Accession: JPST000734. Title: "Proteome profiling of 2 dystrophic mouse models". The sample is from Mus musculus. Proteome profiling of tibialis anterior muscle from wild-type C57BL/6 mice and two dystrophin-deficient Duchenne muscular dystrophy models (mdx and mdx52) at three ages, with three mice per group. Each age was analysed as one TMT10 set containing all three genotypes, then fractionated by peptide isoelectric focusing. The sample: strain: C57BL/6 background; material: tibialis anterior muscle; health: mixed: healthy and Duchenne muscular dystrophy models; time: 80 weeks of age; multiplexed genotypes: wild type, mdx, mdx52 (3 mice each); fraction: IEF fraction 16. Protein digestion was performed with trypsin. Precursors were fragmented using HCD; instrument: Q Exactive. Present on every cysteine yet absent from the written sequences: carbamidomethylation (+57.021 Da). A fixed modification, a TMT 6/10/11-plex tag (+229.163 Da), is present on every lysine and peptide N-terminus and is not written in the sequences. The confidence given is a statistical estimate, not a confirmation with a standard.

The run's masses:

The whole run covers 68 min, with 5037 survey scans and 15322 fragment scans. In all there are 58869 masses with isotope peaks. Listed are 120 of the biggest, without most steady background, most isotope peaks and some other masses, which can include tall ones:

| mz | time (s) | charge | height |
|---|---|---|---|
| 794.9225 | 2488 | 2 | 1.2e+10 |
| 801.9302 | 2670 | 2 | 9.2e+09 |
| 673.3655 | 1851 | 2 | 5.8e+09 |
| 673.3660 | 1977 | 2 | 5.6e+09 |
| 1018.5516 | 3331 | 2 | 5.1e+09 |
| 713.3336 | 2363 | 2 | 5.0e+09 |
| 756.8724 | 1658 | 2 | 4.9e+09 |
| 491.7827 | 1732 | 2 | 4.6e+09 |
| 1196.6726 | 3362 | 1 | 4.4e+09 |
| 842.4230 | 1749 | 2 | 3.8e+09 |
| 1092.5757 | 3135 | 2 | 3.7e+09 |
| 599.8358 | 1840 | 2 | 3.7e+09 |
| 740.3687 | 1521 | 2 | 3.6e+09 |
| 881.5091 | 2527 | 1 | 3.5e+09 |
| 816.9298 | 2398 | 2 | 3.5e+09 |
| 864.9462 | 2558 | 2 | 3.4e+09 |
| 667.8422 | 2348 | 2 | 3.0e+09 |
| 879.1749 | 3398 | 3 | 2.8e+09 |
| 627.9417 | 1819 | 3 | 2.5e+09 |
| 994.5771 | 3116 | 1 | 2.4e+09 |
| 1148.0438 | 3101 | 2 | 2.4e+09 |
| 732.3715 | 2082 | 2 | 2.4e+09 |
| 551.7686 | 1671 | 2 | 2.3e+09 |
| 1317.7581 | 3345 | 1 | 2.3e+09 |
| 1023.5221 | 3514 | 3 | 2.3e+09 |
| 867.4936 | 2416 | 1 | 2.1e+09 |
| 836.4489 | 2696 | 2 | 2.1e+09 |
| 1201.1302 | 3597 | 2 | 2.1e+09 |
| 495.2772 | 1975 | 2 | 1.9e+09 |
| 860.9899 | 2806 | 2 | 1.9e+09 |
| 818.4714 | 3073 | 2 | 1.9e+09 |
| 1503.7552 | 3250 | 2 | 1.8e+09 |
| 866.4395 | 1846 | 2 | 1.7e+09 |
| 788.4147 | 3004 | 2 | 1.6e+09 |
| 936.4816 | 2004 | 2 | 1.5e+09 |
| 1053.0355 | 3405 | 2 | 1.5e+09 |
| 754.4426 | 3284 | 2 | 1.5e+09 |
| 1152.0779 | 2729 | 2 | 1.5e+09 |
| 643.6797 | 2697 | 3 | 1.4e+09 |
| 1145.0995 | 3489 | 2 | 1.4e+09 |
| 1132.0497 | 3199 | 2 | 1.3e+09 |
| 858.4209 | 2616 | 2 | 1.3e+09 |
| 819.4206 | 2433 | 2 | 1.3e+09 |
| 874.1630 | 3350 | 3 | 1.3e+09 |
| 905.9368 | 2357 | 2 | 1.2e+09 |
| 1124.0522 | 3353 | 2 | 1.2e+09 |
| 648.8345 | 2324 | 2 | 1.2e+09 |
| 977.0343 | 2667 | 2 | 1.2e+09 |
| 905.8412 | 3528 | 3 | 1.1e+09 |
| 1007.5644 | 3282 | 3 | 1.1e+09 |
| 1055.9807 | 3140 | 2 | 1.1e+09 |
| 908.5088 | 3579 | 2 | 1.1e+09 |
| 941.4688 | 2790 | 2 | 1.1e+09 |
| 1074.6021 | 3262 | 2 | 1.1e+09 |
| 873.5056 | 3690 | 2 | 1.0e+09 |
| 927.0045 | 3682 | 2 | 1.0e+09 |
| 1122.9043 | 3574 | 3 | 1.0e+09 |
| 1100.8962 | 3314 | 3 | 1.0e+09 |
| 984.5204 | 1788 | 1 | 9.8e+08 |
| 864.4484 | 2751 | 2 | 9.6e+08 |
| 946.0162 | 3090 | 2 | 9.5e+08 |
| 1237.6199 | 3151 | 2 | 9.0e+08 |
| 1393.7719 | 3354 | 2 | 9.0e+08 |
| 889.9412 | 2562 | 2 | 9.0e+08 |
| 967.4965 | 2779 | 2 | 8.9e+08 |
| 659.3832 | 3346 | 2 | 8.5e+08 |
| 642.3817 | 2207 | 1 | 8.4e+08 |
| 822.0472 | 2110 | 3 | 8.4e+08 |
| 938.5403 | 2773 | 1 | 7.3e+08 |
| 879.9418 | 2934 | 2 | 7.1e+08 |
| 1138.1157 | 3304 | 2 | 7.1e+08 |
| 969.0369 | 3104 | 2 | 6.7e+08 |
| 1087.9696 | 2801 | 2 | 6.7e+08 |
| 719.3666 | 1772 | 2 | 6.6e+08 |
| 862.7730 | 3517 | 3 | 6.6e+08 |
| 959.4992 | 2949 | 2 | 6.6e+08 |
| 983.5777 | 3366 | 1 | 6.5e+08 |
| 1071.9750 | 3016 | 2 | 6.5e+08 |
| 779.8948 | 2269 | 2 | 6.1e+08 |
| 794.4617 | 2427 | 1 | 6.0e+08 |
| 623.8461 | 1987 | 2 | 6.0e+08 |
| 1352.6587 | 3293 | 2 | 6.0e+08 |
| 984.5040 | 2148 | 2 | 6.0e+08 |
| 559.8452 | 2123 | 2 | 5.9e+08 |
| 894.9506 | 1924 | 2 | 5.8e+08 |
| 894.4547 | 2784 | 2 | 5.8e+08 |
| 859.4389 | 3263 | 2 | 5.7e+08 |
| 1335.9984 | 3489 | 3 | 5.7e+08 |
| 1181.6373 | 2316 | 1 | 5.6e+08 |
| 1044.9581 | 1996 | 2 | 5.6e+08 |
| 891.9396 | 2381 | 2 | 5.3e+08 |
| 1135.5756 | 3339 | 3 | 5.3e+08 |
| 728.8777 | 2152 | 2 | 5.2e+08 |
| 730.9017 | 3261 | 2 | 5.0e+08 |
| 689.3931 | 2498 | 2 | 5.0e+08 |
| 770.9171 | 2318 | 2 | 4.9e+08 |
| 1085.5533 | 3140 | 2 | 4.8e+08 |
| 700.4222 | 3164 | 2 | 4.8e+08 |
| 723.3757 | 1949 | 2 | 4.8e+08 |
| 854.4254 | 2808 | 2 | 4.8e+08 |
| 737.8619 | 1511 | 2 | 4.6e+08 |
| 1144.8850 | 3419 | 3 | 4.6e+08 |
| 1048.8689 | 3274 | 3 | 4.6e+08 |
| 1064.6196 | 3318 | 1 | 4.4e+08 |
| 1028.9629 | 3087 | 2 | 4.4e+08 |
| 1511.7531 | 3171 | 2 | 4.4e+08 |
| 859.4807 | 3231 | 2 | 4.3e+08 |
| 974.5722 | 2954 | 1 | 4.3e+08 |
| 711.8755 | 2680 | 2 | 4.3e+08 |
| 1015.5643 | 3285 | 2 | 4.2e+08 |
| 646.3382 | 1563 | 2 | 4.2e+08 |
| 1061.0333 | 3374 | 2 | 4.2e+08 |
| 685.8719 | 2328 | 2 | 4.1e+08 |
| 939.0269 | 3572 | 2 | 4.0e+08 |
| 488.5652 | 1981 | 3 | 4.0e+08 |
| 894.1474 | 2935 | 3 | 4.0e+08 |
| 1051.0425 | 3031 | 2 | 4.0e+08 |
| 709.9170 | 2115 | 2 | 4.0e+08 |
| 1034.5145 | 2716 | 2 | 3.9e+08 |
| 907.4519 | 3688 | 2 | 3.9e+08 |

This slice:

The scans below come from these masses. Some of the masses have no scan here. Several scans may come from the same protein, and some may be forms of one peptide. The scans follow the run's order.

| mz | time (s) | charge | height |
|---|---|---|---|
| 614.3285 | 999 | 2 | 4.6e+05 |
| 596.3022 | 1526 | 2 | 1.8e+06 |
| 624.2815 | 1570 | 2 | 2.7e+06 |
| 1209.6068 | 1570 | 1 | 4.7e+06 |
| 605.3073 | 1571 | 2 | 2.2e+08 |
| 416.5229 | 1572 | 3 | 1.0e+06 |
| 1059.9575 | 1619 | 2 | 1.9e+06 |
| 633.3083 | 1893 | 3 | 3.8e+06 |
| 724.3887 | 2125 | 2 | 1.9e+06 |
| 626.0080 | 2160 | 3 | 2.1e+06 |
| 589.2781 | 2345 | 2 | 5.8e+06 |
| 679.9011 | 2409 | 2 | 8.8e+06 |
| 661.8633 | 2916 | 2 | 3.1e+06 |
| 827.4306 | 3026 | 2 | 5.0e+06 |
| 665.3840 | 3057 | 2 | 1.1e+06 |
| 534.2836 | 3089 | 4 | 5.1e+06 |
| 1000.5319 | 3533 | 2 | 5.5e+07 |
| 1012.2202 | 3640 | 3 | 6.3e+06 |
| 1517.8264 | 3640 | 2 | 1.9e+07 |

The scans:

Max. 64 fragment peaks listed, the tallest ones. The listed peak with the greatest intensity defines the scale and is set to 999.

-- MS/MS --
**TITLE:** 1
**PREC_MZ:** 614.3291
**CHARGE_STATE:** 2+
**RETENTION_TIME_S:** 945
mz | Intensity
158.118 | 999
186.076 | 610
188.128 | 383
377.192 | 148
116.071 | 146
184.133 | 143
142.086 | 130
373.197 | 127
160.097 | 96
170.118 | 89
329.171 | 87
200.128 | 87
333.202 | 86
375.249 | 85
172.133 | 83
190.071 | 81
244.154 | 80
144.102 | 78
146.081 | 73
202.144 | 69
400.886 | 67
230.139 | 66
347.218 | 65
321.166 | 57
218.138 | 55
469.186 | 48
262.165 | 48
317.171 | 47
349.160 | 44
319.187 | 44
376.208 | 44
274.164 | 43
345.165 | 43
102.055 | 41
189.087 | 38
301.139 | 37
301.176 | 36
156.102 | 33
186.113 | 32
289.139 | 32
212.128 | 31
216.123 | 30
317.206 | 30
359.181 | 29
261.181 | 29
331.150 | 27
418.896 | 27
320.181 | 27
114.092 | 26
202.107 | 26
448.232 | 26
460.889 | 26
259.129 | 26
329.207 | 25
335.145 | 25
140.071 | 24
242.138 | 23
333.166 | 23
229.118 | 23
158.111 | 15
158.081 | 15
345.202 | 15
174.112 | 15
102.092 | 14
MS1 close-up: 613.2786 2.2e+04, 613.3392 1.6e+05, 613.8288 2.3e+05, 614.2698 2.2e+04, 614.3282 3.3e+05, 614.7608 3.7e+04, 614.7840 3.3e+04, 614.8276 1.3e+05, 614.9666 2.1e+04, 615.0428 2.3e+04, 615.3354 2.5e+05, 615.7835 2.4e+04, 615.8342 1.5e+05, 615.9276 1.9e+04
Rank 1: no confident match

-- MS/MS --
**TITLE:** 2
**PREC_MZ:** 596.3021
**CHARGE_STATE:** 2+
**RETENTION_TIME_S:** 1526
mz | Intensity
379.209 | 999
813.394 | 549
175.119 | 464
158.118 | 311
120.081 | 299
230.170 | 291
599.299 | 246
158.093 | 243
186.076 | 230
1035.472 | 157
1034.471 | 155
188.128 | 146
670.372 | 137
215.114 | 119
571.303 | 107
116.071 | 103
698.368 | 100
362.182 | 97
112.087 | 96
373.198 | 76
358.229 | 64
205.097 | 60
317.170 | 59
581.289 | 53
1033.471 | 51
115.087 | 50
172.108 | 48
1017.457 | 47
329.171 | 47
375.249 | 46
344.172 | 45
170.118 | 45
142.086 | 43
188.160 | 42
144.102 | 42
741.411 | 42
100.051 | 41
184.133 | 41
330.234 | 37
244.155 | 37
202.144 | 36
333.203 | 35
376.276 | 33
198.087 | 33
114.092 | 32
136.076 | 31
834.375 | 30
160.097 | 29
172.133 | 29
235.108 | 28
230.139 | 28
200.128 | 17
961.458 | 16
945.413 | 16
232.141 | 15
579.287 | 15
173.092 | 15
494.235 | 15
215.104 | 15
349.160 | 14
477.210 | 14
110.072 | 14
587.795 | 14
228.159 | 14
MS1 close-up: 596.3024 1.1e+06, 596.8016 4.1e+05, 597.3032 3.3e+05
Rank 1: QD(-18.01)GSVDFGR
How sure: 0.65
Alternative assignments: QDGS(-18.01)VDFGR - 0.20
Same sequence; the site is what is uncertain.
From: Fibrinogen beta chain (Fgb, Q8K0E8)
Annotated peaks for the leading candidate: 112.087 -> immonium R-NH3 | 120.081 -> immonium F | 158.093 -> y1-NH3 | 175.119 -> y1 | 205.097 -> int. FG | 215.104 -> int. VD | 215.114 -> y2-NH3 | 230.170 -> intact tag | 232.141 -> y2 | 330.234 -> a1 | 358.229 -> b1 | 362.182 -> y3-NH3 | 379.209 -> y3 | 477.210 -> y4-NH3 | 494.235 -> y4 | 571.303 -> a4 | 581.289 -> b4-H2O | 599.299 -> b4 | 670.372 -> a5 | 698.368 -> b5 | 813.394 -> b6 | 834.375 -> y8

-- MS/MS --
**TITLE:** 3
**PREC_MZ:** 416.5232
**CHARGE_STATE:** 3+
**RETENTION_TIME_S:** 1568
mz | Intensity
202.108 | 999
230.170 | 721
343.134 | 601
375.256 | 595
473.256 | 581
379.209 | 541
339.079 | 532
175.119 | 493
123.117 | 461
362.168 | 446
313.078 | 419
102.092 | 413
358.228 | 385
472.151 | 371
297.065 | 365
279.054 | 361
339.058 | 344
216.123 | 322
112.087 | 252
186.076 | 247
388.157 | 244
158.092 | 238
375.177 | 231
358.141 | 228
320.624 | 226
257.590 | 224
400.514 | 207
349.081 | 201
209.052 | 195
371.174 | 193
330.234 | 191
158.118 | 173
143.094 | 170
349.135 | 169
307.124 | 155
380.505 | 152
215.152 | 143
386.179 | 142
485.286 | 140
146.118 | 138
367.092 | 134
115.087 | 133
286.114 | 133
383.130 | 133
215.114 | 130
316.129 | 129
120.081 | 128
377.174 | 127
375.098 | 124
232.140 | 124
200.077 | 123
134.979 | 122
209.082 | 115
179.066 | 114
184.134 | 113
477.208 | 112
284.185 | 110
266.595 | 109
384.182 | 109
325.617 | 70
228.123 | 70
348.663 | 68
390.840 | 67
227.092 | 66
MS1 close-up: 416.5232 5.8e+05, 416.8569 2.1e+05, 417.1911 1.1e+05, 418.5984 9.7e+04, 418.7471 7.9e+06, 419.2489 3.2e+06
Rank 1: QDGSVDFGR, carrying a calcium ion in place of two protons (+37.947 Da) at an undetermined site
How sure: 0.90
From: Fibrinogen beta chain (Fgb, Q8K0E8)
Annotated peaks: 112.087 -> immonium R-NH3 | 120.081 -> immonium F | 158.092 -> y1-NH3 | 175.119 -> y1 | 215.114 -> y2-NH3 | 230.170 -> intact tag | 232.140 -> y2 | 257.590 -> y4-H2O++ | 266.595 -> y4++ | 307.124 -> y5-H2O++ | 316.129 -> y5++ | 330.234 -> a1 | 358.228 -> b1 | 379.209 -> y3 | 388.157 -> y7++ | 473.256 -> b2

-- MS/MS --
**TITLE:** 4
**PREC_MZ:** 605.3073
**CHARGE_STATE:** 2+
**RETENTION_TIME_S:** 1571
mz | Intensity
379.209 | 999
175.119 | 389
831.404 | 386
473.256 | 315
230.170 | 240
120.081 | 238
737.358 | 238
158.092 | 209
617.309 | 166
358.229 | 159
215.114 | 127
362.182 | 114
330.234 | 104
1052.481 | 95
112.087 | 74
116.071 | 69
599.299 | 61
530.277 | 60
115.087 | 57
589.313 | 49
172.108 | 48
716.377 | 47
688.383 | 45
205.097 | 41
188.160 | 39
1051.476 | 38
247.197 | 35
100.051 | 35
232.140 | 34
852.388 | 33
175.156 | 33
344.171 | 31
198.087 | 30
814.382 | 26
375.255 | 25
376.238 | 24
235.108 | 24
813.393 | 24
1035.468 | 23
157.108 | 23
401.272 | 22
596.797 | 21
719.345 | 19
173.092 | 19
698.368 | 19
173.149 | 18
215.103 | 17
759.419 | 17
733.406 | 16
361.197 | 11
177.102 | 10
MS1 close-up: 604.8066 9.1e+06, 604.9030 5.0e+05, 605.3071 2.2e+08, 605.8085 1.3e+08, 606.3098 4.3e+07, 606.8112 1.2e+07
Compared with scan 3, this peptide measures about 37.95 Da lighter. Recurring here: scan 3's b1, b2, y1, y2 and y3.
Rank 1: QDGSVDFGR
How sure: 0.99
From: Fibrinogen beta chain (Fgb, Q8K0E8)
Annotated peaks: 112.087 -> immonium R-NH3 | 120.081 -> immonium F | 157.108 -> y1-H2O | 158.092 -> y1-NH3 | 175.119 -> y1 | 177.102 -> int. FG-CO | 205.097 -> int. FG | 215.103 -> int. VD | 215.114 -> y2-NH3 | 230.170 -> intact tag | 232.140 -> y2 | 330.234 -> a1 | 358.229 -> b1 | 361.197 -> y3-H2O | 362.182 -> y3-NH3 | 379.209 -> y3 | 473.256 -> b2 | 530.277 -> b3 | 589.313 -> a4 | 596.797 -> precursor-NH3++ | 599.299 -> b4-H2O | 617.309 -> b4 | 688.383 -> a5 | 698.368 -> b5-H2O | 716.377 -> b5 | 719.345 -> y7-H2O | 737.358 -> y7 | 813.393 -> b6-H2O | 814.382 -> b6-NH3 | 831.404 -> b6 | 852.388 -> y8

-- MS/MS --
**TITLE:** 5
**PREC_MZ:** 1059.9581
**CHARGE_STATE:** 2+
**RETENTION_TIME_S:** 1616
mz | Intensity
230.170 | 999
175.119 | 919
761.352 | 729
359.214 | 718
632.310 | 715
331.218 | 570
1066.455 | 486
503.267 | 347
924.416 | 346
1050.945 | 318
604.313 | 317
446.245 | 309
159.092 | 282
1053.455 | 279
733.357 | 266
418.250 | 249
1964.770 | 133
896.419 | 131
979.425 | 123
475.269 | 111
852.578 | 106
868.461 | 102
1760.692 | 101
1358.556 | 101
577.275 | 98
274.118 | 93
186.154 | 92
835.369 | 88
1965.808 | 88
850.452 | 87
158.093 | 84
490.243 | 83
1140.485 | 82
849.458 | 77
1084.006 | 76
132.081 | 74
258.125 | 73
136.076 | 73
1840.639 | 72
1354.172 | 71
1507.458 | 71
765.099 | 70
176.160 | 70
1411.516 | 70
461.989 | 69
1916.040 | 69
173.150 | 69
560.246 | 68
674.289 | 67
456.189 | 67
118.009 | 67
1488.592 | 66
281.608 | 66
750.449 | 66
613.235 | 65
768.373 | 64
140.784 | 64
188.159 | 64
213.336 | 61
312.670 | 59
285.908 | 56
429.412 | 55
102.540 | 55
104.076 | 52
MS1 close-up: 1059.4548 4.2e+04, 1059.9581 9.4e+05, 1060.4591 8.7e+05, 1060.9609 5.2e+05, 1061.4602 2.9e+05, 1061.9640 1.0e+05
Rank 1: ESGEEYESGSGSNSWER
How sure: 0.99
From: Filaggrin-2 (FLG2, Q5D862, Homo sapiens), a common contaminant
Annotated peaks: 136.076 -> immonium Y | 158.093 -> y1-NH3 | 159.092 -> immonium W | 175.119 -> y1 | 230.170 -> intact tag | 274.118 -> int. SW | 331.218 -> a1 | 359.214 -> b1 | 418.250 -> a2 | 446.245 -> b2 | 475.269 -> a3 | 490.243 -> y3 | 503.267 -> b3 | 560.246 -> y4-NH3 | 577.275 -> y4 | 604.313 -> a4 | 632.310 -> b4 | 674.289 -> y5-NH3 | 733.357 -> a5 | 761.352 -> b5 | 835.369 -> y7 | 896.419 -> a6 | 924.416 -> b6 | 979.425 -> y9 | 1050.945 -> precursor-H2O++ | 1053.455 -> b7 | 1066.455 -> y10 | 1140.485 -> b8 | 1358.556 -> y12 | 1760.692 -> y16

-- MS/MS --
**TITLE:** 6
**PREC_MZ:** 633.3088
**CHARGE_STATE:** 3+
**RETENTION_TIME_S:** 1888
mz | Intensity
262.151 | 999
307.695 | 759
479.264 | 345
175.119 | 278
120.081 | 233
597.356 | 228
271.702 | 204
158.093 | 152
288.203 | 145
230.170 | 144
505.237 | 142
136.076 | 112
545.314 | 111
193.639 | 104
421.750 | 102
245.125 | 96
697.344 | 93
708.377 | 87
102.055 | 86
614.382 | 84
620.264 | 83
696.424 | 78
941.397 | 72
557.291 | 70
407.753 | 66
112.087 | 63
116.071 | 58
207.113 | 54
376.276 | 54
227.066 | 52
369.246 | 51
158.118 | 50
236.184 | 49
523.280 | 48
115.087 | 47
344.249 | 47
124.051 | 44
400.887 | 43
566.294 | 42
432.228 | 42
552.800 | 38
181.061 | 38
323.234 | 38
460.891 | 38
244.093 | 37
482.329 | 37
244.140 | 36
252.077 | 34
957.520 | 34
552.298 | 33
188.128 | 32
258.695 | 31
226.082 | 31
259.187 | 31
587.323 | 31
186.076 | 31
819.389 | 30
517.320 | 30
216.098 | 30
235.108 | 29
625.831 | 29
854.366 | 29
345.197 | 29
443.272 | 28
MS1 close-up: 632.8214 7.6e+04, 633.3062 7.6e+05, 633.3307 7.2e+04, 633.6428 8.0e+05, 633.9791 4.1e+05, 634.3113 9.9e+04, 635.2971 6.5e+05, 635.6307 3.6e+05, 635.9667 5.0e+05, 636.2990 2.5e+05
Rank 1: RLDVEDSSFDQDSR
How sure: 0.99
From: Actin-binding LIM protein 2 (Ablim2, Q8BL65)
Annotated peaks: 102.055 -> immonium E | 112.087 -> immonium R-NH3 | 120.081 -> immonium F | 158.093 -> y1-NH3 | 175.119 -> y1 | 193.639 -> b1++ | 207.113 -> int. SF-CO | 216.098 -> int. DQ-CO | 230.170 -> intact tag | 235.108 -> int. SF | 244.093 -> int. DQ | 244.140 -> y2-H2O | 245.125 -> y2-NH3 | 262.151 -> y2 | 307.695 -> b3++ | 421.750 -> b5++ | 479.264 -> b6++ | 482.329 -> b2-NH3 | 505.237 -> y4 | 557.291 -> b8-H2O++ | 566.294 -> b8++ | 597.356 -> b3-NH3 | 614.382 -> b3 | 620.264 -> y5 | 696.424 -> b4-NH3 | 697.344 -> b10++ | 854.366 -> y7 | 941.397 -> y8 | 957.520 -> b6

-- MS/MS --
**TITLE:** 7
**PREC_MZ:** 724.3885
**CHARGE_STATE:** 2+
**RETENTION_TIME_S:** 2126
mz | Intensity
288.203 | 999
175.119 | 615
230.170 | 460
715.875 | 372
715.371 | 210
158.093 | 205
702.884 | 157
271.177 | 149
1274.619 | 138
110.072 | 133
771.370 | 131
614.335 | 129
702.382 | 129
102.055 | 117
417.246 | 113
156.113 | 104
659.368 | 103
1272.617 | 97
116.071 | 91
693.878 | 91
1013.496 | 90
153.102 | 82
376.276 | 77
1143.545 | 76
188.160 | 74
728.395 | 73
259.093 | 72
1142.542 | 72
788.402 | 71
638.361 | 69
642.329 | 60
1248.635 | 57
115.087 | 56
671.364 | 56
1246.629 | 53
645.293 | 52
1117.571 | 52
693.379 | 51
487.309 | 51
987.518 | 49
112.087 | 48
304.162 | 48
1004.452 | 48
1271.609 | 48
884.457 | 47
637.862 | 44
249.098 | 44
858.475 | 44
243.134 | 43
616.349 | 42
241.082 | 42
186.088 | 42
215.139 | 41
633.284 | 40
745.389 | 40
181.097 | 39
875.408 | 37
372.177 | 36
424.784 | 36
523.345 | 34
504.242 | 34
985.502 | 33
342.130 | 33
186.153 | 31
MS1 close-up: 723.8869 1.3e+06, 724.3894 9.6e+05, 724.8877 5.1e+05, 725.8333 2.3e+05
Rank 1: TLS(-18.01)M(+15.99)IEEEIR
How sure: 0.65
Alternative assignments: TLSM(+15.99)IE(-18.01)EEIR - 0.10; TLSM(+15.99)IEE(-18.01)EIR - 0.10; T(-18.01)LSM(+15.99)IEEEIR - 0.05
Same sequence; the site is what is uncertain.
From: PALM2-AKAP2 fusion protein (Pakap, O54931)
Annotated peaks for the leading candidate: 102.055 -> immonium E | 112.087 -> immonium R-NH3 | 158.093 -> y1-NH3 | 175.119 -> y1 | 215.139 -> int. IE-CO | 230.170 -> intact tag | 241.082 -> int. EE-H2O | 243.134 -> int. IE | 259.093 -> int. EE | 271.177 -> y2-NH3 | 288.203 -> y2 | 372.177 -> int. IEE | 417.246 -> y3 | 715.371 -> precursor-H2O++ | 715.875 -> precursor-NH3++ | 788.402 -> y6 | 884.457 -> b6-H2O | 1004.452 -> y8 | 1117.571 -> y9 | 1142.542 -> b8-H2O | 1143.545 -> b8-H2O isotope

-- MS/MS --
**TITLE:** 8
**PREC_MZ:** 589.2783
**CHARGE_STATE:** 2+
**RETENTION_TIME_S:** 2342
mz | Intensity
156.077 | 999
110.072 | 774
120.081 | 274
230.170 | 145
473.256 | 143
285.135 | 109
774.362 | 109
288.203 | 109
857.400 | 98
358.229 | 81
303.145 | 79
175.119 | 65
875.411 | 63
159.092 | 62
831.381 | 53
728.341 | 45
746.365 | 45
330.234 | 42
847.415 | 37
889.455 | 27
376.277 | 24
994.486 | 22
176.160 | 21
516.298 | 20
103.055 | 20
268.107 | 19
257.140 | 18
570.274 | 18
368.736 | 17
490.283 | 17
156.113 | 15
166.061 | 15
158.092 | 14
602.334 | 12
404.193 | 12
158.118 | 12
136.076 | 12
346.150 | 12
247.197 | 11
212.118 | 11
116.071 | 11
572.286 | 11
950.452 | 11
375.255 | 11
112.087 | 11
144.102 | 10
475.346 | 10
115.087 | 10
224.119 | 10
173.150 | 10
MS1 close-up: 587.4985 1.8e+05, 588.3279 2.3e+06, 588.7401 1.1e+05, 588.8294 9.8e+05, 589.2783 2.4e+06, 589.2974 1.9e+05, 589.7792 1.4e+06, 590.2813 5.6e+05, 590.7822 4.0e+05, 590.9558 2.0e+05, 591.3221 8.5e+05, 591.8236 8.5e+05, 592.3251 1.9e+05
Rank 1: QDDWTFH
How sure: 0.95
From: NADH dehydrogenase [ubiquinone] 1 alpha subcomplex subunit 10, mitochondrial (Ndufa10, Q99LC3)
Annotated peaks: 110.072 -> immonium H | 120.081 -> immonium F | 156.077 -> y1 | 159.092 -> immonium W | 230.170 -> intact tag | 285.135 -> y2-H2O | 303.145 -> y2 | 330.234 -> a1 | 358.229 -> b1 | 404.193 -> y3 | 473.256 -> b2 | 570.274 -> b3-H2O | 746.365 -> a4 | 774.362 -> b4 | 847.415 -> a5 | 857.400 -> b5-H2O | 875.411 -> b5

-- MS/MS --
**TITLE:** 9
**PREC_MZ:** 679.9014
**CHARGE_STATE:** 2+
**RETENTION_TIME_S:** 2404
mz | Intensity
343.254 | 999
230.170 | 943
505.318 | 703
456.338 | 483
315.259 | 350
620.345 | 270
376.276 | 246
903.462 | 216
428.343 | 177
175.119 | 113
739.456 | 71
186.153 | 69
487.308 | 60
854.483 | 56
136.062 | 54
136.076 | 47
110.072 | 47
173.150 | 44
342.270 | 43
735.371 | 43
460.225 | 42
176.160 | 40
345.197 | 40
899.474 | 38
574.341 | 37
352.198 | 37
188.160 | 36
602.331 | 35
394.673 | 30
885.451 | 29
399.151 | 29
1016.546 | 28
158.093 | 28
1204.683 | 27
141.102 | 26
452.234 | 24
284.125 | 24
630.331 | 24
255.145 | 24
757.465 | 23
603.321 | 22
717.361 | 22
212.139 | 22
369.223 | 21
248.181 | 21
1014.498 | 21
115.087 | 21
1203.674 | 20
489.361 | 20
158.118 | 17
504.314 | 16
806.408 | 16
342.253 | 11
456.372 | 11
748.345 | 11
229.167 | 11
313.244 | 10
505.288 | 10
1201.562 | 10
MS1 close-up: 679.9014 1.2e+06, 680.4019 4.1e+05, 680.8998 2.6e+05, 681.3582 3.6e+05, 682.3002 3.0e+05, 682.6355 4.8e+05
Rank 1: LIPADN(+0.98)EK
How sure: 0.99
From: Dihydrolipoyllysine-residue acetyltransferase component of pyruvate dehydrogenase complex, mitochondrial (Dlat, Q8BMF4)
Annotated peaks: 230.170 -> intact tag | 284.125 -> int. PAD | 315.259 -> a1 | 343.254 -> b1 | 376.276 -> y1 | 399.151 -> int. PADN(+0.98) | 428.343 -> a2 | 452.234 -> y6++ | 456.338 -> b2 | 487.308 -> y2-H2O | 505.318 -> y2 | 602.331 -> y3-H2O | 603.321 -> y3-NH3 | 620.345 -> y3 | 717.361 -> y4-H2O | 735.371 -> y4 | 739.456 -> b5 | 806.408 -> y5 | 854.483 -> b6 | 885.451 -> y6-H2O | 903.462 -> y6 | 1016.546 -> y7

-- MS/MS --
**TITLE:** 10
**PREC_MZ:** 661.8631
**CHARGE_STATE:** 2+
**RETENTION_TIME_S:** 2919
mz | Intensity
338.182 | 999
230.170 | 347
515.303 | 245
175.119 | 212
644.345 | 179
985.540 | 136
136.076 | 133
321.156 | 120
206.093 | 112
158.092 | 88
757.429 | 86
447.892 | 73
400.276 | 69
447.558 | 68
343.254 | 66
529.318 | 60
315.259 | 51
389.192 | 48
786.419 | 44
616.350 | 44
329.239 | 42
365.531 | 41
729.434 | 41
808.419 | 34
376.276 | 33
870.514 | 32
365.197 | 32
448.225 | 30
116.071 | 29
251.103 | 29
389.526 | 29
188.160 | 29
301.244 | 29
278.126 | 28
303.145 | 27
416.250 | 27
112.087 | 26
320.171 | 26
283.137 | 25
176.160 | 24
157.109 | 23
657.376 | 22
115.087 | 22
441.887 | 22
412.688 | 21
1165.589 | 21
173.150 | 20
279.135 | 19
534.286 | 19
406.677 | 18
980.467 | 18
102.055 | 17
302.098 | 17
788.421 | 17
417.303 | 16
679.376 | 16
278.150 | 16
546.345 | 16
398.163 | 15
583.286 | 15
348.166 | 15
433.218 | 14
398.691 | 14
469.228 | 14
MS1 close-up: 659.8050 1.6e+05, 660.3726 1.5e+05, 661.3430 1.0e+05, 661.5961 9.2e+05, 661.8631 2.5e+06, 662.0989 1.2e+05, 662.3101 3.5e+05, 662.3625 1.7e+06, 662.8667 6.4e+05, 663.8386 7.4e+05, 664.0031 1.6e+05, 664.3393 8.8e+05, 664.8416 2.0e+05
Rank 1: LGDEILDYR
How sure: 0.99
From: Actin-binding LIM protein 2 (Ablim2, Q8BL65)
Annotated peaks: 102.055 -> immonium E | 112.087 -> immonium R-NH3 | 136.076 -> immonium Y | 157.109 -> y1-H2O | 158.092 -> y1-NH3 | 175.119 -> y1 | 230.170 -> intact tag | 302.098 -> int. GDE | 315.259 -> a1 | 320.171 -> y2-H2O | 321.156 -> y2-NH3 | 338.182 -> y2 | 343.254 -> b1 | 400.276 -> b2 | 515.303 -> b3 | 616.350 -> a4 | 644.345 -> b4 | 679.376 -> y5 | 729.434 -> a5 | 757.429 -> b5 | 808.419 -> y6 | 870.514 -> b6 | 980.467 -> y8 | 985.540 -> b7

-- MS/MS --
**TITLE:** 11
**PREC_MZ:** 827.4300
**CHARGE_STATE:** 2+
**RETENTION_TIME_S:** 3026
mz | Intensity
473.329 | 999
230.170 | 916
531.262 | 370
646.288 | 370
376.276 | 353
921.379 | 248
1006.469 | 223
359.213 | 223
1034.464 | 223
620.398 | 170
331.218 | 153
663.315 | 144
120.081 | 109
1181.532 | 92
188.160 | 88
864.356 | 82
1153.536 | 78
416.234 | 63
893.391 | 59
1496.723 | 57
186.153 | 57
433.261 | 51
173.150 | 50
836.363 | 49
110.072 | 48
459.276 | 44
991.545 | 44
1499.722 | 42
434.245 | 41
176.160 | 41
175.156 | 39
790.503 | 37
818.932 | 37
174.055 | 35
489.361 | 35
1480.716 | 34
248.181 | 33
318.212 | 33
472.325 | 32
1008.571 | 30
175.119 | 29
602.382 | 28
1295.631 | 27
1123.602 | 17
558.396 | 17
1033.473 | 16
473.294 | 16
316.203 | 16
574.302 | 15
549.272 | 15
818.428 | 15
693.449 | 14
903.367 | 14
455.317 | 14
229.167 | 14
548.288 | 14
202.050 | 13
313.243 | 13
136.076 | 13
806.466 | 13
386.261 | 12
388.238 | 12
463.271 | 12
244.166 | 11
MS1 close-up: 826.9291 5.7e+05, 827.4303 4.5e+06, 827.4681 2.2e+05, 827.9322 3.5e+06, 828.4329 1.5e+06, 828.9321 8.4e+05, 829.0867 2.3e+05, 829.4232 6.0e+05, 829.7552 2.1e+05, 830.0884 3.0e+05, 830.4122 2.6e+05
Rank 1: EGDDW(+31.99)GIFPK
How sure: 0.90
From: Peptidyl-prolyl cis-trans isomerase D (Ppid, Q9CR16)
Annotated peaks: 120.081 -> immonium F | 230.170 -> intact tag | 331.218 -> a1 | 359.213 -> b1 | 376.276 -> y1 | 388.238 -> a2 | 416.234 -> b2 | 455.317 -> y2-H2O | 473.329 -> y2 | 531.262 -> b3 | 602.382 -> y3-H2O | 620.398 -> y3 | 646.288 -> b4 | 790.503 -> y5 | 818.428 -> precursor-H2O++ | 836.363 -> a5 | 864.356 -> b5 | 893.391 -> a6 | 903.367 -> b6-H2O | 921.379 -> b6 | 991.545 -> y6-NH3 | 1006.469 -> a7 | 1008.571 -> y6 | 1034.464 -> b7 | 1123.602 -> y7 | 1153.536 -> a8 | 1181.532 -> b8

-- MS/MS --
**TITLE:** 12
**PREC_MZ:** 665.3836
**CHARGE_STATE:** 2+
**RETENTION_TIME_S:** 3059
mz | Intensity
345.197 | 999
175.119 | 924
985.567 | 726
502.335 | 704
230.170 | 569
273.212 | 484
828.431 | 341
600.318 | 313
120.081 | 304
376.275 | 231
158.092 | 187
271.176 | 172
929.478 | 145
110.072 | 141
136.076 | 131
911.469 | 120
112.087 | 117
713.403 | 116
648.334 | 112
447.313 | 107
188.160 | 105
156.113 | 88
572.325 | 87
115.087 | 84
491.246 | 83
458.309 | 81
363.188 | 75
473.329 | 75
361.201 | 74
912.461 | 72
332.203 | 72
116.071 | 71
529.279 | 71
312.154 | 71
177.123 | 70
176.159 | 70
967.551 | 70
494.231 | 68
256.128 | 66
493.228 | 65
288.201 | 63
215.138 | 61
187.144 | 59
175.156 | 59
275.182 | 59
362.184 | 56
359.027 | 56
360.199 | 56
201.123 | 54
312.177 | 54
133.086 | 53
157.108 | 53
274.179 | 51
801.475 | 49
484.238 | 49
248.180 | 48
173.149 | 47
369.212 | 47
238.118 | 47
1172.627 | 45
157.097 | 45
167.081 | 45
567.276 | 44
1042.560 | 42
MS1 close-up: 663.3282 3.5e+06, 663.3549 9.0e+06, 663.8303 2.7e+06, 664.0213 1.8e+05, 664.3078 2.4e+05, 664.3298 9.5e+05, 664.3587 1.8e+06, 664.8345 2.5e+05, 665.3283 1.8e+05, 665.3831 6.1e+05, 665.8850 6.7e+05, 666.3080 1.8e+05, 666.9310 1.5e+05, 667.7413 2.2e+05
Rank 1: DPSAIDTLLR
How sure: 0.99
From: Interferon-induced protein with tetratricopeptide repeats 2 (Ifit2, Q64112)
Annotated peaks: 112.087 -> immonium R-NH3 | 157.108 -> y1-H2O | 158.092 -> y1-NH3 | 175.119 -> y1 | 187.144 -> int. TL-CO | 215.138 -> int. TL | 230.170 -> intact tag | 238.118 -> int. PSA-H2O | 256.128 -> int. PSA | 271.176 -> y2-NH3 | 288.201 -> y2 | 345.197 -> b1 | 369.212 -> int. PSAI | 484.238 -> int. PSAID | 502.335 -> y4 | 529.279 -> b3 | 572.325 -> a4 | 600.318 -> b4 | 713.403 -> b5 | 801.475 -> y7 | 828.431 -> b6 | 911.469 -> b7-H2O | 929.478 -> b7 | 967.551 -> y9-H2O | 985.567 -> y9 | 1042.560 -> b8

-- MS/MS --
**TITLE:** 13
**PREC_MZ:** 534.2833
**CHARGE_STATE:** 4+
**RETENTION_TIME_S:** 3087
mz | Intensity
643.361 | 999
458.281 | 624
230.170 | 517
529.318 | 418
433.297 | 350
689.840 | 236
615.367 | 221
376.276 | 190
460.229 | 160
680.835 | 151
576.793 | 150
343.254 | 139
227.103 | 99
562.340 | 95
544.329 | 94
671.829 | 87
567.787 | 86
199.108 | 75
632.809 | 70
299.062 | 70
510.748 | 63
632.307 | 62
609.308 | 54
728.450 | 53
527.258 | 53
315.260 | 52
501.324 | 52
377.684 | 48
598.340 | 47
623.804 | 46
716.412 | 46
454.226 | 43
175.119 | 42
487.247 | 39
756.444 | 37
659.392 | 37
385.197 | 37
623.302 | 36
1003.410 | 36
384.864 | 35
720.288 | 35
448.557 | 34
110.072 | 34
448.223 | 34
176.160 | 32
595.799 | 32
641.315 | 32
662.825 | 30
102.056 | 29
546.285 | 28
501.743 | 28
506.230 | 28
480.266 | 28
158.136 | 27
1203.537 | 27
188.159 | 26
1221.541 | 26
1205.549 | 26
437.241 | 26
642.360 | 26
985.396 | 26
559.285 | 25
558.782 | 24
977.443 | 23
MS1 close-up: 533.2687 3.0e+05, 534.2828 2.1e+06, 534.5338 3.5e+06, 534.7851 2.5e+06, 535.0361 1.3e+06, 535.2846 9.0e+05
Rank 1: LDANIPEVAVEGPEGK, carrying a calcium ion in place of two protons (+37.947 Da) at an undetermined site
How sure: 0.90
From: AHNAK nucleoprotein (Ahnak, E9Q616)
Annotated peaks: 102.056 -> immonium E | 199.108 -> int. PE-CO | 227.103 -> int. PE | 230.170 -> intact tag | 315.260 -> a1 | 343.254 -> b1 | 376.276 -> y1 | 433.297 -> y2 | 454.226 -> int. NIPE | 458.281 -> b2 | 501.324 -> a3 | 527.258 -> y8++ | 529.318 -> b3 | 544.329 -> y3-H2O | 562.340 -> y3 | 567.787 -> y9-H2O++ | 576.793 -> y9++ | 615.367 -> a4 | 632.307 -> y10-H2O++ | 632.809 -> y10-H2O++ isotope | 641.315 -> y10++ | 642.360 -> y4-NH3 | 643.361 -> b4 | 659.392 -> y4 | 680.835 -> y11-H2O++ | 689.840 -> y11++ | 716.412 -> y5 | 728.450 -> a5 | 756.444 -> b5

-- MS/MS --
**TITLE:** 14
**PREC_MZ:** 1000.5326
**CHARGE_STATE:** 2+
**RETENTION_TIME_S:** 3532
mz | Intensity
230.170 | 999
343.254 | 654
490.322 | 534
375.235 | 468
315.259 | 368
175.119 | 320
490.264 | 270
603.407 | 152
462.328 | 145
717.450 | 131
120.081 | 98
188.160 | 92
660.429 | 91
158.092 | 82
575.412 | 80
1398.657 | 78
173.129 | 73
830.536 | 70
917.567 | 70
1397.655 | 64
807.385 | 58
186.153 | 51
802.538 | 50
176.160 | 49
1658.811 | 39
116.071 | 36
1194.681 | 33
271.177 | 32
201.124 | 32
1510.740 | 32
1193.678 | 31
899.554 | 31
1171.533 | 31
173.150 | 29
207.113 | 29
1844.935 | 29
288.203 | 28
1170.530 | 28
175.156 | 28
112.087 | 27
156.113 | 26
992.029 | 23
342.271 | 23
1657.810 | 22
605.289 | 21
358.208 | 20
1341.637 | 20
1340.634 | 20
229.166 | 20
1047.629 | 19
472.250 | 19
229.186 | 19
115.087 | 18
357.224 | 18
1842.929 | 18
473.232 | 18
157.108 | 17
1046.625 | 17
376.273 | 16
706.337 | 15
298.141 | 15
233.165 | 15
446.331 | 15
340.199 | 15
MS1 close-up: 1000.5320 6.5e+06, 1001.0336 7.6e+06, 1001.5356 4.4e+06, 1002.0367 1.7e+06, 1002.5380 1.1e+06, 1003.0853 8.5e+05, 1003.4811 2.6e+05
Rank 1: LFIGGLSFETTDDSLR
How sure: 0.99
From: Heterogeneous nuclear ribonucleoprotein A3 (Hnrnpa3, Q8BG05)
Annotated peaks: 112.087 -> immonium R-NH3 | 120.081 -> immonium F | 157.108 -> y1-H2O | 158.092 -> y1-NH3 | 173.129 -> int. LS-CO | 175.119 -> y1 | 201.124 -> int. LS | 230.170 -> intact tag | 271.177 -> y2-NH3 | 288.203 -> y2 | 315.259 -> a1 | 343.254 -> b1 | 357.224 -> y3-H2O | 358.208 -> y3-NH3 | 375.235 -> y3 | 462.328 -> a2 | 472.250 -> y4-H2O | 473.232 -> y4-NH3 | 490.264 -> y4 | 490.322 -> b2 | 575.412 -> a3 | 603.407 -> b3 | 605.289 -> y5 | 660.429 -> b4 | 706.337 -> y6 | 717.450 -> b5 | 802.538 -> a6 | 807.385 -> y7 | 830.536 -> b6 | 899.554 -> b7-H2O | 917.567 -> b7 | 1046.625 -> b8-H2O | 1047.629 -> b8-H2O isotope | 1170.530 -> y10 | 1171.533 -> y10 isotope | 1193.678 -> b9 | 1194.681 -> b9 isotope | 1340.634 -> y12 | 1341.637 -> y12 isotope | 1397.655 -> y13 | 1398.657 -> y13 isotope | 1510.740 -> y14 | 1657.810 -> y15 | 1658.811 -> y15 isotope

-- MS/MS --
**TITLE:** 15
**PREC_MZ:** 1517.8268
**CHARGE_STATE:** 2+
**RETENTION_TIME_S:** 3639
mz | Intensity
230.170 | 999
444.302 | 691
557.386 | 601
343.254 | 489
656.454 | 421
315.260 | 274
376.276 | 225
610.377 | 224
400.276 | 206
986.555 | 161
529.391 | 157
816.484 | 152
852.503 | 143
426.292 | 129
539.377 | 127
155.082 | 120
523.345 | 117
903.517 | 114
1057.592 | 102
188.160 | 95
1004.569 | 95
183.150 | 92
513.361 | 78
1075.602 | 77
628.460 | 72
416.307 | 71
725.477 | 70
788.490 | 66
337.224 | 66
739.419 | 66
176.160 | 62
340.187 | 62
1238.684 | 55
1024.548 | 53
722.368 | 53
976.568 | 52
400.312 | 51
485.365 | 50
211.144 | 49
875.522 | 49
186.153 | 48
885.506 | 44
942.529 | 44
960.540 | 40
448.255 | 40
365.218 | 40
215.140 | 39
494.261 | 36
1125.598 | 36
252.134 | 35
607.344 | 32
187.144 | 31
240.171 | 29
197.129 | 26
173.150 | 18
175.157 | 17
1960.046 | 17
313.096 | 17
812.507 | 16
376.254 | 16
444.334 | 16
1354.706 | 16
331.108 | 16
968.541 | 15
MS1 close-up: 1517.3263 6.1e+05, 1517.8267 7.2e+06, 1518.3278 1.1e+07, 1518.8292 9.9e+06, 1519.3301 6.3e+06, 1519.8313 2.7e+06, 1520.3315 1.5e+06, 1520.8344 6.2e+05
Rank 1: LTLVCSTAPGPLELDLTGDLESFK
How sure: 0.99
From: Rho GDP-dissociation inhibitor 1 (Arhgdia, Q99PT1)
Annotated peaks: 155.082 -> int. PG | 183.150 -> int. PL-CO | 187.144 -> int. TL-CO | 197.129 -> int. TL-H2O | 211.144 -> int. PL | 215.140 -> int. TL | 230.170 -> intact tag | 252.134 -> int. PGP | 315.260 -> a1 | 340.187 -> int. PLE | 343.254 -> b1 | 365.218 -> int. PGPL | 376.276 -> y1 | 416.307 -> a2 | 426.292 -> b2-H2O | 444.302 -> b2 | 494.261 -> int. PGPLE | 523.345 -> y2 | 529.391 -> a3 | 539.377 -> b3-H2O | 557.386 -> b3 | 607.344 -> int. PGPLEL | 610.377 -> y3 | 628.460 -> a4 | 656.454 -> b4 | 739.419 -> y4 | 788.490 -> a5 | 816.484 -> b5 | 852.503 -> y5 | 875.522 -> a6 | 885.506 -> b6-H2O | 903.517 -> b6 | 976.568 -> a7 | 986.555 -> b7-H2O | 1004.569 -> b7 | 1024.548 -> y7 | 1057.592 -> b8-H2O | 1075.602 -> b8 | 1125.598 -> y8 | 1238.684 -> y9 | 1960.046 -> y16

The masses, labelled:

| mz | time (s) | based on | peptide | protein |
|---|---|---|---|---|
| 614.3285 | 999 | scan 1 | unknown | - |
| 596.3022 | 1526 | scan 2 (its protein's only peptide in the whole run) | QD(-18.01)GSVDFGR (site uncertain) | Fgb (rests on one peptide) |
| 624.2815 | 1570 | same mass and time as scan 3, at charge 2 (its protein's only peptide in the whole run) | QDGSVDFGR plus a calcium ion in place of two protons (+37.947 Da), site not determined | Fgb (rests on one peptide) |
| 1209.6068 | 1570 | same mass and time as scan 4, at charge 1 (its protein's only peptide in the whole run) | QDGSVDFGR | Fgb (rests on one peptide) |
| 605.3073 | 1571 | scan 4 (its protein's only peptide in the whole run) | QDGSVDFGR | Fgb (rests on one peptide) |
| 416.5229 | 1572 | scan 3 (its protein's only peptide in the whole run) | QDGSVDFGR with a calcium ion in place of two protons (+37.947 Da) (unlocalised) | Fgb (rests on one peptide) |
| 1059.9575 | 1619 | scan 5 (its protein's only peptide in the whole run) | ESGEEYESGSGSNSWER | FLG2 of Homo sapiens, a contaminant (rests on one peptide) |
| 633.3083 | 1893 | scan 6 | RLDVEDSSFDQDSR | Ablim2 |
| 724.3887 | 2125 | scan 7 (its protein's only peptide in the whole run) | TLS(-18.01)M(+15.99)IEEEIR (site uncertain) | Pakap (rests on one peptide) |
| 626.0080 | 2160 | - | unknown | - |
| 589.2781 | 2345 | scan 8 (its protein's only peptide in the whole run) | QDDWTFH | Ndufa10 (rests on one peptide) |
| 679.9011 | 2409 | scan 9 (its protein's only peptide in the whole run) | LIPADN(+0.98)EK | Dlat (rests on one peptide) |
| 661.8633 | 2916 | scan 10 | LGDEILDYR | Ablim2 |
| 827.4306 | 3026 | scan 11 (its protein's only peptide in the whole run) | EGDDW(+31.99)GIFPK | Ppid (rests on one peptide) |
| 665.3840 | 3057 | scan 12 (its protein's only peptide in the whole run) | DPSAIDTLLR | Ifit2 (rests on one peptide) |
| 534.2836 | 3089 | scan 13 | LDANIPEVAVEGPEGK with a calcium ion in place of two protons (+37.947 Da); the site is not settled | Ahnak |
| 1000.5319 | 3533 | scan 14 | LFIGGLSFETTDDSLR | Hnrnpa3 |
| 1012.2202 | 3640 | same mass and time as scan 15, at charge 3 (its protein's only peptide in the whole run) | LTLVCSTAPGPLELDLTGDLESFK | Arhgdia (rests on one peptide) |
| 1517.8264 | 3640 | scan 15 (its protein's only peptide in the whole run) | LTLVCSTAPGPLELDLTGDLESFK | Arhgdia (rests on one peptide) |

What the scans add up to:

- Scans 6 and 10: 2 peptides of Actin-binding LIM protein 2 (Ablim2, Q8BL65). These scans cover residues 303-311 and 446-459 of its 612 residues.